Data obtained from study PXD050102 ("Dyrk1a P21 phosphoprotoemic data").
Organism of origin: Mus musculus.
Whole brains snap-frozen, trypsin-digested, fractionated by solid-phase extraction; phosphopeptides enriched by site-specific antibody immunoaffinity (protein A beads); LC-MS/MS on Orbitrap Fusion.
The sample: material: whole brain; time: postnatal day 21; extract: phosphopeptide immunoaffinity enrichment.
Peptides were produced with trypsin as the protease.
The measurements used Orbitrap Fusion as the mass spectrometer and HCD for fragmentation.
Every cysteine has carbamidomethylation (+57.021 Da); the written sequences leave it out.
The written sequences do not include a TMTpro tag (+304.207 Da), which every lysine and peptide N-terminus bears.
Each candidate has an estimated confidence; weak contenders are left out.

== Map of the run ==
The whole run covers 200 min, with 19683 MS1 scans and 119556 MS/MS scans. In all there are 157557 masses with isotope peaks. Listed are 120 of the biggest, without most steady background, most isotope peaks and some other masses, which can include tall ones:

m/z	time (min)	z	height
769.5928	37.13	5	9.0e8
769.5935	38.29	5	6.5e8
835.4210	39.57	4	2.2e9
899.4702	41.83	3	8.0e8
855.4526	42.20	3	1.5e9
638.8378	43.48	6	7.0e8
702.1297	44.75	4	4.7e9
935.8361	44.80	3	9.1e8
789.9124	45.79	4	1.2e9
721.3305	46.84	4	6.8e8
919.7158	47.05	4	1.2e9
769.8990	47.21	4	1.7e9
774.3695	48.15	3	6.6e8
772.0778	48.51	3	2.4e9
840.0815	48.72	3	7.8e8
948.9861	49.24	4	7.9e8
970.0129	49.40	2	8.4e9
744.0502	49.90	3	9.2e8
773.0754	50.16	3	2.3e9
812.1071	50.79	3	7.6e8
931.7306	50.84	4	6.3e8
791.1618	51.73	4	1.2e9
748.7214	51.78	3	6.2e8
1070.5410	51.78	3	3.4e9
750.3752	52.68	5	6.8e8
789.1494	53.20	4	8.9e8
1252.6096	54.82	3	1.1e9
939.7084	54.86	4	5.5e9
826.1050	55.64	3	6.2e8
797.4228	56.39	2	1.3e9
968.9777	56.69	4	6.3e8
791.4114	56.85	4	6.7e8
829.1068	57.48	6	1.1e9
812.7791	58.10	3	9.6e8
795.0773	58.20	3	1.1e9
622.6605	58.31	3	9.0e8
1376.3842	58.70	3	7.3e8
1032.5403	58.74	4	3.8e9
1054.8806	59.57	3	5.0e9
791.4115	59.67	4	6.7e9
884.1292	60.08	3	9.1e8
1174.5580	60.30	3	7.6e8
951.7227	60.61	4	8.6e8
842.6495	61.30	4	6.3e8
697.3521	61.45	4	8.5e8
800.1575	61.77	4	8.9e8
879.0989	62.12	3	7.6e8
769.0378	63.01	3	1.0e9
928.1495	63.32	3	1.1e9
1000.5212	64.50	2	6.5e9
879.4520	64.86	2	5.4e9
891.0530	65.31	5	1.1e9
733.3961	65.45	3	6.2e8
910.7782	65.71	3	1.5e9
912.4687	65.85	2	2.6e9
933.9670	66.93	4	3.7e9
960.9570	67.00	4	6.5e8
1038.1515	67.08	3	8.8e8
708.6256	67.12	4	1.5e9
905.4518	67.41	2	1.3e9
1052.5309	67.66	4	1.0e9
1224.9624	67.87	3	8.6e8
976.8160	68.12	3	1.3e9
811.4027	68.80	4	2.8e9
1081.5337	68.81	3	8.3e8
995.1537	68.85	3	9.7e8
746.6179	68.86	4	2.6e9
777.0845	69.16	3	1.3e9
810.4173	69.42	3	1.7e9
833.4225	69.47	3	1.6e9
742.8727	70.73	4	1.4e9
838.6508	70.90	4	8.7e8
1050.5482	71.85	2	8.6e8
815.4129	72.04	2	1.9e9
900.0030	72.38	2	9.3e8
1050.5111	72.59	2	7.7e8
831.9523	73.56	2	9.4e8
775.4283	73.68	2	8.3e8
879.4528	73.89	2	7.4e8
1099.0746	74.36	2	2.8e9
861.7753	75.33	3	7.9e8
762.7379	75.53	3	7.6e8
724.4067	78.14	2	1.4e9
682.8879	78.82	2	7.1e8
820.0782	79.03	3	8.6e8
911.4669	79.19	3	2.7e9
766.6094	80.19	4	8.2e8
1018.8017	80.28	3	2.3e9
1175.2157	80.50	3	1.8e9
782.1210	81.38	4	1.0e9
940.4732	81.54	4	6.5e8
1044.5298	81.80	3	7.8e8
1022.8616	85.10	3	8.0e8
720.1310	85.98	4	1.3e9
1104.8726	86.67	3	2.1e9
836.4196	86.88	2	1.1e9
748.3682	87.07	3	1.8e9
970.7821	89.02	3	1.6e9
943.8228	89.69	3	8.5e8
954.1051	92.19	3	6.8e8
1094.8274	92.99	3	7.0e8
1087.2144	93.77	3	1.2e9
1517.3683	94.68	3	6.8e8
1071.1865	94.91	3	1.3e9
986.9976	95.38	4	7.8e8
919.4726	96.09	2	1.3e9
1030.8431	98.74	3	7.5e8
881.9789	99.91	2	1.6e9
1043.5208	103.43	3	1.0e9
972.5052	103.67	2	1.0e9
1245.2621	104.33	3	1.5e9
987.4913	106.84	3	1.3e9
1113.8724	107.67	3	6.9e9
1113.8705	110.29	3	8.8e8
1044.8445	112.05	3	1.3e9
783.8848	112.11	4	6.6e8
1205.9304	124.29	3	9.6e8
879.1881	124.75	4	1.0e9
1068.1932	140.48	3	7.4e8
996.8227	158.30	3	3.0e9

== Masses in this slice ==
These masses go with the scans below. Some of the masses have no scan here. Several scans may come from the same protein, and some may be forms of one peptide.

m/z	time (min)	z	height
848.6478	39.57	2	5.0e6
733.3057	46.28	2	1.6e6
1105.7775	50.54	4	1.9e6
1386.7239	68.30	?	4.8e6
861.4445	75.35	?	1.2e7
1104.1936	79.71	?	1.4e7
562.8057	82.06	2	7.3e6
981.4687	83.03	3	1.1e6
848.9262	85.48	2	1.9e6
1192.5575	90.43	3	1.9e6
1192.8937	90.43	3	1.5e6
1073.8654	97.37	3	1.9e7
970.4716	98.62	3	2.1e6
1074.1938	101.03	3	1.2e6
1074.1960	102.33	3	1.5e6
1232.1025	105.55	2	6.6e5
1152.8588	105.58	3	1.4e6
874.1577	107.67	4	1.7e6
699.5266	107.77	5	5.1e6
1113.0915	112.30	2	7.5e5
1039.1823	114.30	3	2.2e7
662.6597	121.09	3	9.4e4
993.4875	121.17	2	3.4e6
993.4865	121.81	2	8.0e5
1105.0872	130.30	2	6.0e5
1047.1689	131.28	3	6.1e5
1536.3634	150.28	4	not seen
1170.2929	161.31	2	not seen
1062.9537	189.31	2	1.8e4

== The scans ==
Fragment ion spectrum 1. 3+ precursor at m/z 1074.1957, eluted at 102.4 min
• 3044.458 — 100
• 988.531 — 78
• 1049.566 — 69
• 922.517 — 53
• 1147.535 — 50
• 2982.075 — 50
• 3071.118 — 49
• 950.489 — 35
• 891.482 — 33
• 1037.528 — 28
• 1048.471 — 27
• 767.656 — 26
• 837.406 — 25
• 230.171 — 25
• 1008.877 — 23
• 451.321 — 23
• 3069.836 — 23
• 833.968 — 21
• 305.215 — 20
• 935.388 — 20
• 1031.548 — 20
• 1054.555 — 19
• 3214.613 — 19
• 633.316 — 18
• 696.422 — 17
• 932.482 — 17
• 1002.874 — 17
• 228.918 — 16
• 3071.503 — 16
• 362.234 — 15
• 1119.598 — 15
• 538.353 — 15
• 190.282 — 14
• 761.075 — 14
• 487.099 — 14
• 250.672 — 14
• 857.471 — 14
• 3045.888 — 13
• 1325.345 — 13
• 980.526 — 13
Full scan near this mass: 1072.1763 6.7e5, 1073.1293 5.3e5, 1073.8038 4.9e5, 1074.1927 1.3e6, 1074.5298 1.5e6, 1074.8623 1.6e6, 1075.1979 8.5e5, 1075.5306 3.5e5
Likeliest peptide: GS[Phospho]SDGFIVPPN[Deamidated]KDGAS[Phospho]PEGTSK (confidence 90%)
From: Adhesion G protein-coupled receptor L3 (Adgrl3, Q80TS3)
Identified fragments: 305.215 intact tag, 362.234 b1, 451.321 y1, 538.353 y2, 633.316 b4-H3PO4, 696.422 y4, 833.968 y11-H3PO4++, 837.406 b6-H3PO4, 857.471 internal PPN[Deamidated]KD, 891.482 y12-H3PO4++, 922.517 y6, 935.388 b6, 950.489 b7-H3PO4, 988.531 y14-H3PO4++, 1037.528 y14++, 1048.471 b7, 1049.566 b8-H3PO4, 1119.598 y9-H3PO4, 1147.535 b8

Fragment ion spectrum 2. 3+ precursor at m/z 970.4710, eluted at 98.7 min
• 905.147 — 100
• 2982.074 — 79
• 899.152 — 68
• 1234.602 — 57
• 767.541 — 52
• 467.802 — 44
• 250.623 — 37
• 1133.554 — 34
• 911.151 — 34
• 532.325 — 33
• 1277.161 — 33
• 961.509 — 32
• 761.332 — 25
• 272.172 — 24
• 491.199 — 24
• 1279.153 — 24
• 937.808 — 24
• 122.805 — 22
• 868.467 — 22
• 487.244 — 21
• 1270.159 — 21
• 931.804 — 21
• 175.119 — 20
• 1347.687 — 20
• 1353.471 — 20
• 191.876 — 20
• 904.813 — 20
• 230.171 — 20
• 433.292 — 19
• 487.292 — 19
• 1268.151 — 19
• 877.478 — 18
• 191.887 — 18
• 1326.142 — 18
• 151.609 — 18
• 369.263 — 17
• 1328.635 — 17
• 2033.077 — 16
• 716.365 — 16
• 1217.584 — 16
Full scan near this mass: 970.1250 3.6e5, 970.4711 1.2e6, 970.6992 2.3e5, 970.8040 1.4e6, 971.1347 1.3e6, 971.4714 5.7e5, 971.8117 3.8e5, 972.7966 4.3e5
Likeliest peptide: KQS[Phospho]ESS[Phospho]FITGDINSSASLNR (confidence 55%); KQS[Phospho]ES[Phospho]SFITGDINSSASLNR (confidence 45%)
These differ only in where the modification sits.
From: Adhesion G protein-coupled receptor L3 (Adgrl3, Q80TS3)
Identified fragments, assuming the first: 175.119 y1, 369.263 b1++, 433.292 b2++, 467.802 b3-H3PO4++, 532.325 b4-H3PO4++, 716.365 y7-H2O, 937.808 prec-H3PO4+++, 961.509 y9, 1133.554 y11, 1217.584 y12-NH3, 1234.602 y12, 1347.687 y13

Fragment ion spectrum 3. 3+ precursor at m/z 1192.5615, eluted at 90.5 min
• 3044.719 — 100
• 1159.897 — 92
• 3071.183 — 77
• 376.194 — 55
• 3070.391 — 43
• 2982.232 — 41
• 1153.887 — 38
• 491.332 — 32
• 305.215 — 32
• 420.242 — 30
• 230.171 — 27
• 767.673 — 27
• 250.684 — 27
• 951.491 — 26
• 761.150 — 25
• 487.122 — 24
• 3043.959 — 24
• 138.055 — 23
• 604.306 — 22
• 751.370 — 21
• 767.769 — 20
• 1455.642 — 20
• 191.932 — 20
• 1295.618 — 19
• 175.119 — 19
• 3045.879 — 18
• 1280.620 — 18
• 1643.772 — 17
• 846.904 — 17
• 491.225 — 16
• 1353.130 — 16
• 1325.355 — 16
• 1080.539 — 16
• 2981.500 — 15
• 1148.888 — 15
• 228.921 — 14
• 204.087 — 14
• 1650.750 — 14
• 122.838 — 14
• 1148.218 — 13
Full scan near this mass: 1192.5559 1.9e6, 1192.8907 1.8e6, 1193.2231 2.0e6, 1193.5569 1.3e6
Likeliest peptide: DNS[Phospho]SIDKEDNQSVCSQESLFLDNSR (confidence 60%); DNSS[Phospho]IDKEDNQSVCSQESLFLDNSR (confidence 35%)
These differ only in where the modification sits.
From: Isoform 3 of cAMP-regulated phosphoprotein 21 (Arpp21, Q9DCB4-3)
Identified fragments, assuming the first: 175.119 y1, 305.215 intact tag, 376.194 y3, 420.242 b1, 491.225 y4, 604.306 y5, 751.370 y6, 846.904 b9++, 951.491 y8, 1080.539 y9, 1159.897 prec-H3PO4+++, 1280.620 y19++, 1295.618 y11, 1455.642 y12

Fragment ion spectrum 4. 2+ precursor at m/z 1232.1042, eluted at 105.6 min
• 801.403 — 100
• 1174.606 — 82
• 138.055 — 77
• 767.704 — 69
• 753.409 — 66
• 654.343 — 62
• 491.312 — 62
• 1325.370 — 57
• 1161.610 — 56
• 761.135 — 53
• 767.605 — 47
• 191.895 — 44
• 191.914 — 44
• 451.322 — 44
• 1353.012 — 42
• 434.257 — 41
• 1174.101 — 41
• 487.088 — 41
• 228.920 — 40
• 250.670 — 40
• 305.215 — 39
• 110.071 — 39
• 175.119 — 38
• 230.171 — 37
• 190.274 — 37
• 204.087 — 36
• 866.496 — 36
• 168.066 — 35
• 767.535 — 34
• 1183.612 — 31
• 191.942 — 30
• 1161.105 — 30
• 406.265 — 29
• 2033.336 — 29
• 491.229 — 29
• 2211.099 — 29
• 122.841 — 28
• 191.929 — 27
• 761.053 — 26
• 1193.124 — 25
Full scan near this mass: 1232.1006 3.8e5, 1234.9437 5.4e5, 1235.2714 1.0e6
Likeliest peptide: EGYVLQTEVATS[Phospho]PSGAWQR (confidence 60%); EGYVLQT[Phospho]EVATSPSGAWQR (confidence 25%); EGYVLQTEVAT[Phospho]SPSGAWQR (confidence 5%)
These differ only in where the modification sits.
From: Myosin phosphatase Rho-interacting protein (Mprip, Q5SWZ5)
Identified fragments, assuming the first: 175.119 y1, 305.215 intact tag, 406.265 a1, 434.257 b1, 654.343 b3, 753.409 b4, 801.403 y7, 866.496 b5

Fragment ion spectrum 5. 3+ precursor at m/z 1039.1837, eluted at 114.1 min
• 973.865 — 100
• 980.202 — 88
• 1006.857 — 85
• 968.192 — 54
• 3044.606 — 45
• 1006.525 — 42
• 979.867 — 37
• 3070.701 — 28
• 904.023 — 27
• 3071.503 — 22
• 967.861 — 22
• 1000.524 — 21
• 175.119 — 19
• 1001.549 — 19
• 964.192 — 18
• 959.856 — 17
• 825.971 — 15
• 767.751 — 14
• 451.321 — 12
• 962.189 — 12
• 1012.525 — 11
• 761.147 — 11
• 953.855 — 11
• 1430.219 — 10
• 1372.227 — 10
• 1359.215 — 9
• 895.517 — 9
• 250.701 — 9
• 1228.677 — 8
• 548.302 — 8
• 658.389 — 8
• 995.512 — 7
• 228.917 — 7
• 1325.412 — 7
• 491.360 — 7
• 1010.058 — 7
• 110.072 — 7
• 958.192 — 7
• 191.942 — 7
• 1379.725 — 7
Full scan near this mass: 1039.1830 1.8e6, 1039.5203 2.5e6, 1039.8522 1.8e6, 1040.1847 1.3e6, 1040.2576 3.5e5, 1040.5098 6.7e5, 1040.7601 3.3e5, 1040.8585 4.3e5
Likeliest peptide: SSS[Phospho]LGNS[Phospho]PDRGPLRPFVPEQELLR (confidence 35%); SS[Phospho]SLGNS[Phospho]PDRGPLRPFVPEQELLR (confidence 30%); S[Phospho]SSLGNS[Phospho]PDRGPLRPFVPEQELLR (confidence 25%)
These differ only in where the modification sits.
From: Alpha-tubulin N-acetyltransferase 1 (Atat1, Q8K341)
Identified fragments, assuming the first: 175.119 y1, 548.302 b3-H3PO4, 658.389 y5, 825.971 y14++, 895.517 y15-NH3++, 904.023 y15++, 1001.549 y17-NH3++, 1006.525 prec-H3PO4+++, 1006.857 prec-H3PO4+++ 13C, 1010.058 y17++

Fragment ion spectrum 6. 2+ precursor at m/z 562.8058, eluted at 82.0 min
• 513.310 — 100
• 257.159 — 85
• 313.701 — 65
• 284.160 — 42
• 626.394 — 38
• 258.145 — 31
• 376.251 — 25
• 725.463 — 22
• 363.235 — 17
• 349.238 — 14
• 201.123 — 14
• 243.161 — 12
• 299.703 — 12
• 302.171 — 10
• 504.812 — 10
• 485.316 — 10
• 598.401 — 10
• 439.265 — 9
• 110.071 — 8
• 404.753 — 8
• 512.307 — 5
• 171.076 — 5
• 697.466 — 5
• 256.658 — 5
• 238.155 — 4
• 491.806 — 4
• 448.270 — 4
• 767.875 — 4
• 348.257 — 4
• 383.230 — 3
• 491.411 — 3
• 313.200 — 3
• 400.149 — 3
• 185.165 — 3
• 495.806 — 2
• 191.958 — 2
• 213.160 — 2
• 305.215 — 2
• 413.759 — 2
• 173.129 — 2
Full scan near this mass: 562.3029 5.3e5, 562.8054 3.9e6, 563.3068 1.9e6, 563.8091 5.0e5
Likeliest peptide: AHLVTS[Phospho]L (confidence 98%)
From: Adhesion G protein-coupled receptor L3 (Adgrl3, Q80TS3)
Identified fragments: 110.071 imm. H, 185.165 internal LV-CO, 201.123 y2-H3PO4, 213.160 internal LV, 302.171 y3-H3PO4, 305.215 intact tag, 348.257 a1, 363.235 b4++, 376.251 b1, 400.149 y3, 404.753 b5-H2O++, 413.759 b5++, 448.270 b6-H3PO4++, 485.316 a2, 513.310 b2, 598.401 a3, 626.394 b3, 697.466 a4, 725.463 b4

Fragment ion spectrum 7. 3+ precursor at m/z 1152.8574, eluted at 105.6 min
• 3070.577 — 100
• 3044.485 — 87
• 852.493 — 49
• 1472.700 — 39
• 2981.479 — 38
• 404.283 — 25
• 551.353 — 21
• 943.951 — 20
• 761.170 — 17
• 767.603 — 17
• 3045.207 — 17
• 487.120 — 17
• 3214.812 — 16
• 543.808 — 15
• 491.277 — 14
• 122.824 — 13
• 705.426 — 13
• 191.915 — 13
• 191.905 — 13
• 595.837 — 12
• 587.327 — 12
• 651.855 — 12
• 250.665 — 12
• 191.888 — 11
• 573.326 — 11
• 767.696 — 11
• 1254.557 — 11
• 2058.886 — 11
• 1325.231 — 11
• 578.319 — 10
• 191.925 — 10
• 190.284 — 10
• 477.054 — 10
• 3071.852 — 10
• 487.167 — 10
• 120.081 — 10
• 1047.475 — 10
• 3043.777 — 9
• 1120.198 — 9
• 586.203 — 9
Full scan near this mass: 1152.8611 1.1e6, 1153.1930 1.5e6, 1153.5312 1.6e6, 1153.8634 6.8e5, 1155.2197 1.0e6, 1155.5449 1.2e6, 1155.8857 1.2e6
Likeliest peptide: VFPGFPHSQPEDEDPSAGLGEEGSS[Phospho]GSLSR (confidence 25%); VFPGFPHSQPEDEDPSAGLGEEGS[Phospho]SGSLSR (confidence 25%); VFPGFPHSQPEDEDPSAGLGEEGSSGS[Phospho]LSR (confidence 20%); VFPGFPHSQPEDEDPSAGLGEEGSSGSLS[Phospho]R (confidence 20%)
These differ only in where the modification sits.
From: Myosin phosphatase Rho-interacting protein (Mprip, Q5SWZ5)
Identified fragments, assuming the first: 120.081 imm. F, 404.283 b1, 543.808 b7++, 551.353 b2, 578.319 b8-H2O++, 586.203 internal PEDED, 587.327 b8++, 705.426 b4, 852.493 b5, 943.951 b14++, 1047.475 y11-H3PO4, 1120.198 prec-H3PO4+++, 1472.700 y16-H3PO4

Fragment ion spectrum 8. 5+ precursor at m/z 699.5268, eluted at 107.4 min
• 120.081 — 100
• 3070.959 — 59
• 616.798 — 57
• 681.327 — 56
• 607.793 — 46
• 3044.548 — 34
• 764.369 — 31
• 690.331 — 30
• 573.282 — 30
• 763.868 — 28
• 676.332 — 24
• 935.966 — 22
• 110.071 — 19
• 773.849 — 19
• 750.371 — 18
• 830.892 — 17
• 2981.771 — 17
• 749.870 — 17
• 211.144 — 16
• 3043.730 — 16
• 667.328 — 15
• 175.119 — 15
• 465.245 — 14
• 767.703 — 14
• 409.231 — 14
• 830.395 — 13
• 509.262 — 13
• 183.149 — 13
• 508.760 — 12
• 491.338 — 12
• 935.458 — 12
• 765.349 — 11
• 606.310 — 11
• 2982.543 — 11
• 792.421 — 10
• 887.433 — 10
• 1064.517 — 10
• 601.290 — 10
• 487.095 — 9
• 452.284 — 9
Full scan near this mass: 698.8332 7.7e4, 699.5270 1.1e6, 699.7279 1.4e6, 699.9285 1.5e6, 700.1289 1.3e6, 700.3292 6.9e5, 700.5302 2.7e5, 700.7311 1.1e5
Likeliest peptide: FPQDHSESFFPLLTDEHTEDLQS[Phospho]PHR (confidence 98%)
From: Adhesion G protein-coupled receptor L3 (Adgrl3, Q80TS3)
Identified fragments: 110.071 imm. H, 120.081 imm. F, 175.119 y1, 183.149 internal PL-CO, 211.144 internal PL, 409.231 y3, 452.284 b1, 465.245 b5++, 508.760 b6++, 509.262 b6++ 13C, 573.282 b7++, 601.290 y10-H3PO4++, 606.310 y5-H3PO4, 607.793 b8-H2O++, 616.798 b8++, 681.327 b9-H2O++, 690.331 b9++, 763.868 b10++, 764.369 b10++ 13C, 773.849 y13-H3PO4++, 792.421 b4, 830.395 y14-H3PO4++, 830.892 y14-H3PO4++ 13C, 935.458 y16-H3PO4++, 935.966 y16-H3PO4++ 13C, 1064.517 y9-H3PO4

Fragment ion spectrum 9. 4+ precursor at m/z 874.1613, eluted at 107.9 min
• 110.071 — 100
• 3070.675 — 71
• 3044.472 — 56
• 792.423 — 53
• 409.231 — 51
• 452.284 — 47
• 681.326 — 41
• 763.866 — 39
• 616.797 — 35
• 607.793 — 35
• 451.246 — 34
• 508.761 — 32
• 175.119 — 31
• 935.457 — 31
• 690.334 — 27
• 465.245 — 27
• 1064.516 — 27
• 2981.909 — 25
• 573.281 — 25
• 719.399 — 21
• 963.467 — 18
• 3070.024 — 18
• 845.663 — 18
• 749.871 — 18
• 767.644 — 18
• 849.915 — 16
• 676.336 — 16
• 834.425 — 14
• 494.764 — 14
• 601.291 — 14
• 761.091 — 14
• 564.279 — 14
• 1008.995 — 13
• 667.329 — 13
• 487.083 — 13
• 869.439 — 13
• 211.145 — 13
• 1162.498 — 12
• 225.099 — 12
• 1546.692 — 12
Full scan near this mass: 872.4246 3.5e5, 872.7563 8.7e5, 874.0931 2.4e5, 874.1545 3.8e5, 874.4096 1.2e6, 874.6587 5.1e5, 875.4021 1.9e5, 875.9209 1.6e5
Same neutral mass as scan 8, in a different charge state. Recurring here: scan 8's b5++, b6++, b7++, b8++, b9++, b10++, y1 and y3.
Likeliest peptide: FPQDHSESFFPLLTDEHTEDLQS[Phospho]PHR (confidence 99%)
From: Adhesion G protein-coupled receptor L3 (Adgrl3, Q80TS3)
Identified fragments: 110.071 imm. H, 175.119 y1, 211.145 internal PL, 225.099 internal HS, 409.231 y3, 452.284 b1, 465.245 b5++, 508.761 b6++, 564.279 b7-H2O++, 573.281 b7++, 601.291 y10-H3PO4++, 607.793 b8-H2O++, 616.797 b8++, 681.326 b9-H2O++, 690.334 b9++, 719.399 y6-H3PO4, 763.866 b10++, 792.423 b4, 834.425 y7-H3PO4, 935.457 y16-H3PO4++, 963.467 y8-H3PO4, 1008.995 y17-H3PO4++, 1064.516 y9-H3PO4, 1162.498 y9, 1546.692 y13-H3PO4

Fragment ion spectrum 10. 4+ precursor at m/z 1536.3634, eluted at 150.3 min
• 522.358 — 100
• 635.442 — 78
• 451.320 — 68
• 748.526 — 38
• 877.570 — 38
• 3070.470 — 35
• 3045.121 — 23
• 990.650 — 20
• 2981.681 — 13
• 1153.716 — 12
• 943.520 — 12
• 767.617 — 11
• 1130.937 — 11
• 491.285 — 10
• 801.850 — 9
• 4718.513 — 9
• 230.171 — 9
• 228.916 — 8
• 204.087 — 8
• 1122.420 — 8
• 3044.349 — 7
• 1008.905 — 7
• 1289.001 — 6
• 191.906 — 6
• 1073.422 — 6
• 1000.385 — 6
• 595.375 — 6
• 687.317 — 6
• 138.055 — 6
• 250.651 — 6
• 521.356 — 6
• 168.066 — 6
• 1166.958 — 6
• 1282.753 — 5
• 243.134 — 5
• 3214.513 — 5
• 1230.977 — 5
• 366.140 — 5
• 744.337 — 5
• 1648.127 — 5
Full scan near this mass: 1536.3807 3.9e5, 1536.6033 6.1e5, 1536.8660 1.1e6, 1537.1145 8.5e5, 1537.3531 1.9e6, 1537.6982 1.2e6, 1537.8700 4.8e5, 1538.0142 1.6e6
Likeliest peptide: unknown

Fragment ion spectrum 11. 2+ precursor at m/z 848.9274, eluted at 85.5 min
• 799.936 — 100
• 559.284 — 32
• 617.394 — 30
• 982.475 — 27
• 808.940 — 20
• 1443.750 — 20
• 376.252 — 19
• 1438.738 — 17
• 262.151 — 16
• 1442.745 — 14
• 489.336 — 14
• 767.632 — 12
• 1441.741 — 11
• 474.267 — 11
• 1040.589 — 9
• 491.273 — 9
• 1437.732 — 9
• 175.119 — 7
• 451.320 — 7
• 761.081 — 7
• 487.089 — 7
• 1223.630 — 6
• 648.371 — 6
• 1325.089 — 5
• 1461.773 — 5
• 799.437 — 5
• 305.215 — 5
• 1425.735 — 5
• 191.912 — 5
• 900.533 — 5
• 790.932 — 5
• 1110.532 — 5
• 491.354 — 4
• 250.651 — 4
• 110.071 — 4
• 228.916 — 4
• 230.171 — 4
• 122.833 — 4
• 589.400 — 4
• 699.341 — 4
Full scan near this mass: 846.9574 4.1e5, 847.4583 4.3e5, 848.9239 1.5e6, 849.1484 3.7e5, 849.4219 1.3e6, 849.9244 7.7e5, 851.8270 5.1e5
Likeliest peptide: ALQPWAS[Phospho]PAESR (confidence 99%)
From: Myosin phosphatase Rho-interacting protein (Mprip, Q5SWZ5)
Identified fragments: 175.119 y1, 262.151 y2, 305.215 intact tag, 376.252 b1, 489.336 b2, 559.284 y5, 589.400 a3, 617.394 b3, 699.341 y7-H3PO4, 799.936 prec-H3PO4++, 900.533 b5, 982.475 y9-H3PO4, 1040.589 b7-H3PO4, 1110.532 y10-H3PO4

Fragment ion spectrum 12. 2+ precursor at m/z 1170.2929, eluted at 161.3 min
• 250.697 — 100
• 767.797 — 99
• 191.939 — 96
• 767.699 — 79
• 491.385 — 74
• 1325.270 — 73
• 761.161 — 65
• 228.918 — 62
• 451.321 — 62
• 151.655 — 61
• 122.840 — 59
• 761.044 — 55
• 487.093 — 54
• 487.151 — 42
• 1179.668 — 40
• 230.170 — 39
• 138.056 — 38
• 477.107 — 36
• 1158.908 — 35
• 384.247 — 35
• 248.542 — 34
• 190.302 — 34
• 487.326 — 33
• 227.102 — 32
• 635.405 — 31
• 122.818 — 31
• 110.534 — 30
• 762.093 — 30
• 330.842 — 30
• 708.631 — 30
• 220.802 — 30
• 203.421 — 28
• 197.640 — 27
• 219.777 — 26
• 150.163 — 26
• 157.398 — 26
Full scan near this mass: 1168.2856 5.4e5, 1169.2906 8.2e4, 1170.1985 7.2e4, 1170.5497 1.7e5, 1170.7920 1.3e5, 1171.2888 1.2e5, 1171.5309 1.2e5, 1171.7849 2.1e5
Likeliest peptide: none found

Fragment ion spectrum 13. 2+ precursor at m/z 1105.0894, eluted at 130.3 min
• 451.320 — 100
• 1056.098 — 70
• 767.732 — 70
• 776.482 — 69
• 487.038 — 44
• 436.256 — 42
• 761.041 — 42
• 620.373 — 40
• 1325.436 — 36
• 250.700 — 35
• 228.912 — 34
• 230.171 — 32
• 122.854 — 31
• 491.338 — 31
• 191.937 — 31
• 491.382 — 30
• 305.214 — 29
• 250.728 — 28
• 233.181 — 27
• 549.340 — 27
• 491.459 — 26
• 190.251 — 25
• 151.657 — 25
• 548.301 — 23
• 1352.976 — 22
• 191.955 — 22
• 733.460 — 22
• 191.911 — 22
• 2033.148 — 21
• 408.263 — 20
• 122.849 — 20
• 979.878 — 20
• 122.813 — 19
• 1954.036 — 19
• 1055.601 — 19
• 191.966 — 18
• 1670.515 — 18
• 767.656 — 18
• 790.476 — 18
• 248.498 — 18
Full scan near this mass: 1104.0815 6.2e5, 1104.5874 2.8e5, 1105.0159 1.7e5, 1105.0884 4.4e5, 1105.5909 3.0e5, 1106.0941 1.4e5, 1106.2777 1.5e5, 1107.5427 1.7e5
Likeliest peptide: MIALGSSLEET[Phospho]EIK (confidence 85%); MIALGS[Phospho]SLEETEIK (confidence 5%); MIALGSS[Phospho]LEETEIK (confidence 5%)
These differ only in where the modification sits.
From: Myosin phosphatase Rho-interacting protein (Mprip, Q5SWZ5)
Identified fragments, assuming the first: 305.214 intact tag, 408.263 a1, 436.256 b1, 451.320 y1, 549.340 b2, 620.373 b3, 733.460 b4, 776.482 y4-H3PO4, 790.476 b5, 1056.098 prec-H3PO4++

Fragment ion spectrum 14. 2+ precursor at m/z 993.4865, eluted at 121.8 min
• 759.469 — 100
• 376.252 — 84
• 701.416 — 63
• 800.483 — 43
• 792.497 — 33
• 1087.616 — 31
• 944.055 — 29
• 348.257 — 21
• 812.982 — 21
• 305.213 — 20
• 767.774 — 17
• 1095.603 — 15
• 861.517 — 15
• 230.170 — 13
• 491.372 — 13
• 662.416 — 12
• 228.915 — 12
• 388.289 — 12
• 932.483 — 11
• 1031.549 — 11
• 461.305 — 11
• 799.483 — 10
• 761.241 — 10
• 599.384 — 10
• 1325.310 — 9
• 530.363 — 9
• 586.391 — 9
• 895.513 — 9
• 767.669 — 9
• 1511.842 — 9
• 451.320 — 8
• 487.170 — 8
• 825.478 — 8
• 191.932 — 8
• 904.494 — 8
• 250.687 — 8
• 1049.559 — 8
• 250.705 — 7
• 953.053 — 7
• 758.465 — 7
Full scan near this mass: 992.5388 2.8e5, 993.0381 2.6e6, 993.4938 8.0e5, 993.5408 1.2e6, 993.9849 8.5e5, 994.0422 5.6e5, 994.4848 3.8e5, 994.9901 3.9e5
Likeliest peptide: GS[Phospho]S[Phospho]DGFIVPPNK (confidence 90%)
From: Adhesion G protein-coupled receptor L3 (Adgrl3, Q80TS3)
Identified fragments: 305.213 intact tag, 451.320 y1, 662.416 y3, 759.469 y4

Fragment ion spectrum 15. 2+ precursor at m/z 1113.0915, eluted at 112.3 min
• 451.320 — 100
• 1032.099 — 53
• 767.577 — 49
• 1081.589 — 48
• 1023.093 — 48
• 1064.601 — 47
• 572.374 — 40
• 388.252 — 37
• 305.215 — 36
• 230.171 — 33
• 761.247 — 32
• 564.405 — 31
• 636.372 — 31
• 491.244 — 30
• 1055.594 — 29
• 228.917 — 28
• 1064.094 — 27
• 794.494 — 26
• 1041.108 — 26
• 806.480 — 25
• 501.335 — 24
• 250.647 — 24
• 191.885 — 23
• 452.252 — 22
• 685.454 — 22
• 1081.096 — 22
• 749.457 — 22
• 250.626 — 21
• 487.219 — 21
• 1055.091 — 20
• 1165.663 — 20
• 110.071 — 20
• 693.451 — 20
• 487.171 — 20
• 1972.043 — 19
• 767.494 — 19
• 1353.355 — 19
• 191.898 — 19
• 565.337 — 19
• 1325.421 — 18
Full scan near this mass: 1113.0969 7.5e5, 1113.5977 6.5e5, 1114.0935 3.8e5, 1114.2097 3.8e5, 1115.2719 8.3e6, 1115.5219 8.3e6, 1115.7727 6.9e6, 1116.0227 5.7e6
Compared with scan 13, this peptide measures about 16.00 Da heavier. Recurring here: scan 13's y1. Shifted by that mass: scan 13's b1 to 452.252, b2 to 565.337, b3 to 636.372, b4 to 749.457, b5 to 806.480.
Likeliest peptide: M[Oxidation]IALGSS[Phospho]LEETEIK (confidence 55%); M[Oxidation]IALGS[Phospho]SLEETEIK (confidence 45%)
These differ only in where the modification sits.
From: Myosin phosphatase Rho-interacting protein (Mprip, Q5SWZ5)
Identified fragments, assuming the first: 305.215 intact tag, 451.320 y1, 452.252 b1, 501.335 b2-CH4SO, 564.405 y2, 565.337 b2, 572.374 b3-CH4SO, 636.372 b3, 685.454 b4-CH4SO, 693.451 y3, 749.457 b4, 794.494 y4, 806.480 b5, 1064.094 prec-H3PO4++, 1064.601 prec-H3PO4++ 13C, 1081.096 prec-CH4SO++, 1081.589 prec-CH4SO++ 13C, 1165.663 y7

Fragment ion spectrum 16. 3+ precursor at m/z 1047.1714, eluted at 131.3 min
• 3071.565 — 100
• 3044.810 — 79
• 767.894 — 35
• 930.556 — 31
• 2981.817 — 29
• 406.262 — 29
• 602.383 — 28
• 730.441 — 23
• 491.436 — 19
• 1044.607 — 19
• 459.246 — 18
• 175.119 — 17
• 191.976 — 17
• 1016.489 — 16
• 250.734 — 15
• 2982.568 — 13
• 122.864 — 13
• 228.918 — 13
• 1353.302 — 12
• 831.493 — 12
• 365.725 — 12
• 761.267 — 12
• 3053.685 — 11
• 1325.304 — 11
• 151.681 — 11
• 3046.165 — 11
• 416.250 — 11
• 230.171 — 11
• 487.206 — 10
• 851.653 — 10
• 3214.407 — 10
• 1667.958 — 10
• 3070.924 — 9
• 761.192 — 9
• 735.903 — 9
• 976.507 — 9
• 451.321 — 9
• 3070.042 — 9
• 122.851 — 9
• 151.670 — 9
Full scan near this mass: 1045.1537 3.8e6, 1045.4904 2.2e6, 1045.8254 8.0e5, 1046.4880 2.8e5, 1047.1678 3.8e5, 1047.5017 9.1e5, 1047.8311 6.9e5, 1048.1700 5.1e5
Likeliest peptide: TPVQTVNIS[Phospho]NELIS[Phospho]YNQDTVFHR (confidence 50%); TPVQTVNIS[Phospho]NELISY[Phospho]NQDTVFHR (confidence 20%); TPVQTVNISNELIS[Phospho]Y[Phospho]NQDTVFHR (confidence 15%); something unlisted (confidence 15%)
These differ only in where the modification sits.
From: D(1B) dopamine receptor (Drd5, Q8BLD9)
Identified fragments, assuming the first: 175.119 y1, 406.262 b1, 459.246 y3, 602.383 b3, 730.441 b4, 831.493 b5, 930.556 b6, 1016.489 y8, 1044.607 b7

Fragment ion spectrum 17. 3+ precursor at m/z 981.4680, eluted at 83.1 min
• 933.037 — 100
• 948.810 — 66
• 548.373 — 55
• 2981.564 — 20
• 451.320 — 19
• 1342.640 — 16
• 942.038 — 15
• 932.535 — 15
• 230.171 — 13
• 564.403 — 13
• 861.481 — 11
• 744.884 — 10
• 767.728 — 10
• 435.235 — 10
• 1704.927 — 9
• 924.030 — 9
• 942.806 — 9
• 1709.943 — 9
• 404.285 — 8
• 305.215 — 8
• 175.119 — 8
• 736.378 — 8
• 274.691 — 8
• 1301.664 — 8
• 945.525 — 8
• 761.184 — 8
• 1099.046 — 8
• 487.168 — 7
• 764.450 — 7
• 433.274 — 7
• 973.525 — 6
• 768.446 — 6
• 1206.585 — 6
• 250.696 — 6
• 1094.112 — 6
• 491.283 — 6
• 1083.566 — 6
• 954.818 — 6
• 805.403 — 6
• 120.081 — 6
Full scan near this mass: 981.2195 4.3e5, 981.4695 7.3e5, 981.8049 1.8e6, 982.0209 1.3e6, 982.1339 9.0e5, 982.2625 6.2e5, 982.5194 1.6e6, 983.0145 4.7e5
Likeliest peptide: QSESSFITGDINSSAS[Phospho]LNREPYR (confidence 35%); QSESSFITGDINSS[Phospho]ASLNREPYR (confidence 30%); QSESSFITGDINS[Phospho]SASLNREPYR (confidence 25%)
These differ only in where the modification sits.
From: a variant or close relative of Adhesion G protein-coupled receptor L3 (Adgrl3, Q80TS3)
Identified fragments, assuming the first: 120.081 imm. F, 175.119 y1, 305.215 intact tag, 433.274 b1, 435.235 y3, 736.378 b4, 744.884 y13-H3PO4++, 805.403 b5-H2O, 948.810 prec-H3PO4+++, 1083.566 b7, 1206.585 y22-H3PO4++

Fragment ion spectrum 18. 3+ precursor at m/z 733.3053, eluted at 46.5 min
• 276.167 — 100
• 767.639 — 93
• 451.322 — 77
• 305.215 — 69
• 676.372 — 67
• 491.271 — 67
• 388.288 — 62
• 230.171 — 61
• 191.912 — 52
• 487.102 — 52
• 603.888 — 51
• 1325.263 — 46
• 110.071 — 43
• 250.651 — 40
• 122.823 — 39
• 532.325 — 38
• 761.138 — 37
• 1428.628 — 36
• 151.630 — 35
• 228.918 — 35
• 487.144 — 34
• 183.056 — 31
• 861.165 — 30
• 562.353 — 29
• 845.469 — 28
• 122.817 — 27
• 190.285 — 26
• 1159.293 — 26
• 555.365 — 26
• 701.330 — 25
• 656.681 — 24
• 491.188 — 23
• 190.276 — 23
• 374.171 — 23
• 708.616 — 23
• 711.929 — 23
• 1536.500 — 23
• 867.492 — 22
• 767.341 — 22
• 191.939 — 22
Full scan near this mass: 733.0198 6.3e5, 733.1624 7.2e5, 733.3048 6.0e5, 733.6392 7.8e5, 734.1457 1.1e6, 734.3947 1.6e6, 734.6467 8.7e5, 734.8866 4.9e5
Likeliest peptide: no reliable match

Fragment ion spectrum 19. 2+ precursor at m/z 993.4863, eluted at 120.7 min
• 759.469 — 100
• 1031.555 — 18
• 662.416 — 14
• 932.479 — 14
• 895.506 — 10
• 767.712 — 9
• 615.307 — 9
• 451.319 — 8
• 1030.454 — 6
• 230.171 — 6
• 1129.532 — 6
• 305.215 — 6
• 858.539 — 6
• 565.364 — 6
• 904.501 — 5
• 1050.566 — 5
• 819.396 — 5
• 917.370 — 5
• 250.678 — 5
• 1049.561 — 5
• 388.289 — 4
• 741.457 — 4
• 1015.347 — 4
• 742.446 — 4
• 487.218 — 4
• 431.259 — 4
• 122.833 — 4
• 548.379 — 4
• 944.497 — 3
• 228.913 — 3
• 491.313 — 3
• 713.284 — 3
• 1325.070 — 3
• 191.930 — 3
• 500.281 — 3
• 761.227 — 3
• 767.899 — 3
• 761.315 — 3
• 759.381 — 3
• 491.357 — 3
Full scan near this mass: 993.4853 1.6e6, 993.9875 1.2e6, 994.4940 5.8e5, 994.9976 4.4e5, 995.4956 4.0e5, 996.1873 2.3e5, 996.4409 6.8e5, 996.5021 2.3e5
The same precursor as scan 14. Recurring here: that scan's y1, y3 and y4.
Likeliest peptide: GS[Phospho]S[Phospho]DGFIVPPNK (confidence 99%)
From: Adhesion G protein-coupled receptor L3 (Adgrl3, Q80TS3)
Identified fragments: 305.215 intact tag, 431.259 b2-H3PO4, 451.319 y1, 565.364 y2, 662.416 y3, 713.284 b4-H3PO4, 741.457 y4-H2O, 742.446 y4-NH3, 759.469 y4, 858.539 y5, 917.370 b6-H3PO4, 944.497 prec-H3PO4++, 1015.347 b6, 1030.454 b7-H3PO4, 1129.532 b8-H3PO4

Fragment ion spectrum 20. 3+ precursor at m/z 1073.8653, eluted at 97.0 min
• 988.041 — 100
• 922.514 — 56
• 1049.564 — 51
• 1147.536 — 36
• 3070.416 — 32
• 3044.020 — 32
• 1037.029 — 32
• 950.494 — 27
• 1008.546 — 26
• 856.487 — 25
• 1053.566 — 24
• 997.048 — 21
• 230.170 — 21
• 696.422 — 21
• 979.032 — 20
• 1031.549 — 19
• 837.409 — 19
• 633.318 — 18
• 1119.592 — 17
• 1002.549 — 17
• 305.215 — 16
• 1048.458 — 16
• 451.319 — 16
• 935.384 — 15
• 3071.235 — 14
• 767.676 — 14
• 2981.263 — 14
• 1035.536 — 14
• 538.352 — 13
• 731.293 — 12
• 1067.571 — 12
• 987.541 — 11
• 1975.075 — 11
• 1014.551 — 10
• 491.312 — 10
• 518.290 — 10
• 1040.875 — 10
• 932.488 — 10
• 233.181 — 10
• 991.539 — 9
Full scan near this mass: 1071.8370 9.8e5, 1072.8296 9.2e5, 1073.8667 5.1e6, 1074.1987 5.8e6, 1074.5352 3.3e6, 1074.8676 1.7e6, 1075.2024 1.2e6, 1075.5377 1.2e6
Compared with scan 1, the neutral mass is about 0.99 Da lighter. The peaks in common include that scan's b6, b7, b8, y1, y2, y4 and y6. Shifted by that mass, divided by the ion's charge: that scan's y14++ to 1037.029.
Likeliest peptide: GSS[Phospho]DGFIVPPNKDGAS[Phospho]PEGTSK (confidence 50%); GS[Phospho]SDGFIVPPNKDGAS[Phospho]PEGTSK (confidence 45%)
These differ only in where the modification sits.
From: Adhesion G protein-coupled receptor L3 (Adgrl3, Q80TS3)
Identified fragments, assuming the first: 305.215 intact tag, 451.319 y1, 518.290 b3-H3PO4, 538.352 y2, 633.318 b4-H3PO4, 696.422 y4, 731.293 b4, 837.409 b6-H3PO4, 856.487 internal PPNKD, 922.514 y6, 935.384 b6, 950.494 b7-H3PO4, 988.041 y14-H3PO4++, 991.539 y7-H3PO4, 1037.029 y14++, 1048.458 b7, 1049.564 b8-H3PO4, 1119.592 y9-H3PO4, 1147.536 b8, 1975.075 y14-H3PO4

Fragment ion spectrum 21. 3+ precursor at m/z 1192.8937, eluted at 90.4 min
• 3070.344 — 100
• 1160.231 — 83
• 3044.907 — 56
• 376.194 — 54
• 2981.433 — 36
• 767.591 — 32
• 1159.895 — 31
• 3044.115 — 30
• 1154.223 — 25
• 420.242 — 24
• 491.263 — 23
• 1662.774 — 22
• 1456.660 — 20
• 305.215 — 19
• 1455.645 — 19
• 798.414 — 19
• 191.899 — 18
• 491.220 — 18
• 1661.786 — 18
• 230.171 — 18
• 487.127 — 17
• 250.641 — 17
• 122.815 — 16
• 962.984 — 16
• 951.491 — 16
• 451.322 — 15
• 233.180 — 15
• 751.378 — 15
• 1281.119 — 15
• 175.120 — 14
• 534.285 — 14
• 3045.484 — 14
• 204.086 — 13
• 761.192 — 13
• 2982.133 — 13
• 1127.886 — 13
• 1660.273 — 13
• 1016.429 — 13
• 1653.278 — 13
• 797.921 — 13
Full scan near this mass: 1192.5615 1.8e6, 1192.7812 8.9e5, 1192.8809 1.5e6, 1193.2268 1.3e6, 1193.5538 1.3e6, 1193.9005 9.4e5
Likeliest peptide: DNS[Phospho]SIDKEDN[Deamidated]QSVCSQESLFLDNSR (confidence 35%); DNS[Phospho]SIDKEDNQSVCSQESLFLDNSR isolated at M+1 (confidence 25%); DNSS[Phospho]IDKEDNQSVCSQESLFLDNSR isolated at M+1 (confidence 20%); DNS[Phospho]SIDKEDNQ[Deamidated]SVCSQESLFLDNSR (confidence 10%); something unlisted (confidence 10%)
From: Isoform 3 of cAMP-regulated phosphoprotein 21 (Arpp21, Q9DCB4-3)
Identified fragments, assuming the first: 175.120 y1, 305.215 intact tag, 376.194 y3, 420.242 b1, 491.220 y4, 534.285 b2, 751.378 y6, 797.921 b9-H3PO4++, 951.491 y8, 962.984 b12-H3PO4++, 1016.429 b6, 1160.231 prec-H3PO4+++, 1281.119 y19++, 1455.645 y12, 1456.660 y12 13C

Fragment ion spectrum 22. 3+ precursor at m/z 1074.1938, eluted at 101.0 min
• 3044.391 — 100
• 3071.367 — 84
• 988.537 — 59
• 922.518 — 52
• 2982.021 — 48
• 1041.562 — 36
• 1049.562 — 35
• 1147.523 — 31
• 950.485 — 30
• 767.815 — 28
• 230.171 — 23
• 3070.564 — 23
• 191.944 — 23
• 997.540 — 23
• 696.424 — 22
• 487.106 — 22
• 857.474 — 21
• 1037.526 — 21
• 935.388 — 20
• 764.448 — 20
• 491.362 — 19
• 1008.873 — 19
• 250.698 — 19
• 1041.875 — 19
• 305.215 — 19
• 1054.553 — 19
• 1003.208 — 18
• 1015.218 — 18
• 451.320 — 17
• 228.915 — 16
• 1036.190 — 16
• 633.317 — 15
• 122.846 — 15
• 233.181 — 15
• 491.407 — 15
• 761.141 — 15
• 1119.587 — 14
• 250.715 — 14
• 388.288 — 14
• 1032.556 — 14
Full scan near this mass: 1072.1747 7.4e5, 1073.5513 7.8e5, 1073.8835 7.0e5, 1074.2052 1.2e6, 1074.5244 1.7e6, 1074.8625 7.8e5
The same precursor as scan 1. Recurring here: scan 1's b6, b8, y1, y4, y6 and y14++.
Likeliest peptide: GS[Phospho]SDGFIVPPN[Deamidated]KDGAS[Phospho]PEGTSK (confidence 85%); something unlisted (confidence 15%)
From: Adhesion G protein-coupled receptor L3 (Adgrl3, Q80TS3)
Identified fragments: 305.215 intact tag, 451.320 y1, 633.317 b4-H3PO4, 696.424 y4, 857.474 internal PPN[Deamidated]KD, 922.518 y6, 935.388 b6, 950.485 b7-H3PO4, 988.537 y14-H3PO4++, 1037.526 y14++, 1049.562 b8-H3PO4, 1119.587 y9-H3PO4, 1147.523 b8

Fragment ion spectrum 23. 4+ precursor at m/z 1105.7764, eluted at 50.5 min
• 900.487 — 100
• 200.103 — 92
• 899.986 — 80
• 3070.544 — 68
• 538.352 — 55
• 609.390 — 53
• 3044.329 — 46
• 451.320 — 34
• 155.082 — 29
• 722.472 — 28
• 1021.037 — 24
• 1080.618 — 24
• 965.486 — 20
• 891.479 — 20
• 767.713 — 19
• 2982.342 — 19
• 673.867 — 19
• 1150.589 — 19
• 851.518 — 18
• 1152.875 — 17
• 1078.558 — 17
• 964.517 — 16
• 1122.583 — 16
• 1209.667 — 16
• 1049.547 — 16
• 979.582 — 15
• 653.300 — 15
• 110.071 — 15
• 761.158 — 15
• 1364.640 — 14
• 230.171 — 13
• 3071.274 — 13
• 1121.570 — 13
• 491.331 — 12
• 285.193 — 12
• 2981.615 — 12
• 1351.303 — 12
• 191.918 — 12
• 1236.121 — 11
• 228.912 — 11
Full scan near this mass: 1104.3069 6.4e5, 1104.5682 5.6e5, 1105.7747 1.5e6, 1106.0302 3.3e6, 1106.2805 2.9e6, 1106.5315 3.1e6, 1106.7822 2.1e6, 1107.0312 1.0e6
Likeliest peptide: HGKIVCPNDPRFQDSS[Phospho]SEEEDIAEEADHSK isolated at M+1 (confidence 15%); CLETAGITFSTLAMLALAGWGY[Phospho]QEWYHM[Oxidation]S[Phospho]TVK (confidence 5%); CLETAGITFSTLAM[Oxidation]LALAGWGYQEWY[Phospho]HMS[Phospho]TVK (confidence 5%); something unlisted (confidence 75%)
Identified fragments, assuming the first: 110.071 imm. H, 451.320 y1, 538.352 y2

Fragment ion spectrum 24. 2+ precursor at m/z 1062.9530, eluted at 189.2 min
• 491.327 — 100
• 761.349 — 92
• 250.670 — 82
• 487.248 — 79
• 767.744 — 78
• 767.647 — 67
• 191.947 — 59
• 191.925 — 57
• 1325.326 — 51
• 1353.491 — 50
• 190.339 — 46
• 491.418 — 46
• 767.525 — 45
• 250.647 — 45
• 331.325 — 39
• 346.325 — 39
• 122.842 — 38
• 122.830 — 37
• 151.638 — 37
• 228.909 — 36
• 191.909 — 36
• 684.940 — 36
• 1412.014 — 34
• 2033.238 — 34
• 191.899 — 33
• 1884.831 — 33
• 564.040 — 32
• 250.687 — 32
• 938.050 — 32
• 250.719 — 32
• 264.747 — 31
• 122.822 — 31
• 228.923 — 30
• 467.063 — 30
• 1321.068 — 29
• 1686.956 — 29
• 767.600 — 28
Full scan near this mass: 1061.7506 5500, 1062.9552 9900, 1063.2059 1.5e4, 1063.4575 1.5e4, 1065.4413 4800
Likeliest peptide: not identified

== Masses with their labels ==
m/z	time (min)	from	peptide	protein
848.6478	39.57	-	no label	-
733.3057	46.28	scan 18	no label	-
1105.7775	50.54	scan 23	HGKIVCPNDPRFQDSS[Phospho]SEEEDIAEEADHSK isolated at M+1 (only a guess)	-
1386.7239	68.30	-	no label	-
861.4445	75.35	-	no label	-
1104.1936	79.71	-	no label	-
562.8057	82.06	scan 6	AHLVTS[Phospho]L	Adgrl3
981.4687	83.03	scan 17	QSESSFITGDINSSAS[Phospho]LNREPYR (site uncertain)	a variant or close relative of Adgrl3
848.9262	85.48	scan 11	ALQPWAS[Phospho]PAESR	Mprip
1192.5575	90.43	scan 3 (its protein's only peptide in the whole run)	DNS[Phospho]SIDKEDNQSVCSQESLFLDNSR (site uncertain)	Arpp21 (rests on one peptide)
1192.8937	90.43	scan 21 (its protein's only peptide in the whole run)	DNS[Phospho]SIDKEDN[Deamidated]QSVCSQESLFLDNSR (modification uncertain)	Arpp21 (rests on one peptide)
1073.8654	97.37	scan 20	GSS[Phospho]DGFIVPPNKDGAS[Phospho]PEGTSK (site uncertain)	Adgrl3
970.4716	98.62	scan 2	KQS[Phospho]ESS[Phospho]FITGDINSSASLNR (site uncertain)	Adgrl3
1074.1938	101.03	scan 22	GS[Phospho]SDGFIVPPN[Deamidated]KDGAS[Phospho]PEGTSK	Adgrl3
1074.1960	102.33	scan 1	GS[Phospho]SDGFIVPPN[Deamidated]KDGAS[Phospho]PEGTSK	Adgrl3
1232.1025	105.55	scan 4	EGYVLQTEVATS[Phospho]PSGAWQR (site uncertain)	Mprip
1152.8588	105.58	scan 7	VFPGFPHSQPEDEDPSAGLGEEGSS[Phospho]GSLSR (site uncertain)	Mprip
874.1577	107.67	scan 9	FPQDHSESFFPLLTDEHTEDLQS[Phospho]PHR	Adgrl3
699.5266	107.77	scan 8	FPQDHSESFFPLLTDEHTEDLQS[Phospho]PHR	Adgrl3
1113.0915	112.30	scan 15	M[Oxidation]IALGSS[Phospho]LEETEIK (site uncertain)	Mprip
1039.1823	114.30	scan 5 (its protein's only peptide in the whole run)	SSS[Phospho]LGNS[Phospho]PDRGPLRPFVPEQELLR (site uncertain)	Atat1 (rests on one peptide)
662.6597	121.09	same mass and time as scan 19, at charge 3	GS[Phospho]S[Phospho]DGFIVPPNK	Adgrl3
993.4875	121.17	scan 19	GS[Phospho]S[Phospho]DGFIVPPNK	Adgrl3
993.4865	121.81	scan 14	GS[Phospho]S[Phospho]DGFIVPPNK	Adgrl3
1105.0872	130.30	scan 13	MIALGSSLEET[Phospho]EIK (site uncertain)	Mprip
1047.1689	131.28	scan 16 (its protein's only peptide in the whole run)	TPVQTVNIS[Phospho]NELIS[Phospho]YNQDTVFHR (site uncertain)	Drd5 (rests on one peptide)
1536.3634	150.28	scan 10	no label	-
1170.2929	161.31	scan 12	no label	-
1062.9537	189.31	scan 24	no label	-

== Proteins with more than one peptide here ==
- Scans 1, 2, 6, 8, 9, 14, 17, 19, 20 and 22: 6 peptides of Adhesion G protein-coupled receptor L3 (Adgrl3, Q80TS3) or of its close relatives.
- Scans 4, 7, 11, 13 and 15: 4 peptides of Myosin phosphatase Rho-interacting protein (Mprip, Q5SWZ5). These scans cover residues 679-697, 1040-1053, 1097-1126 and 1358-1369 of its 2269 residues.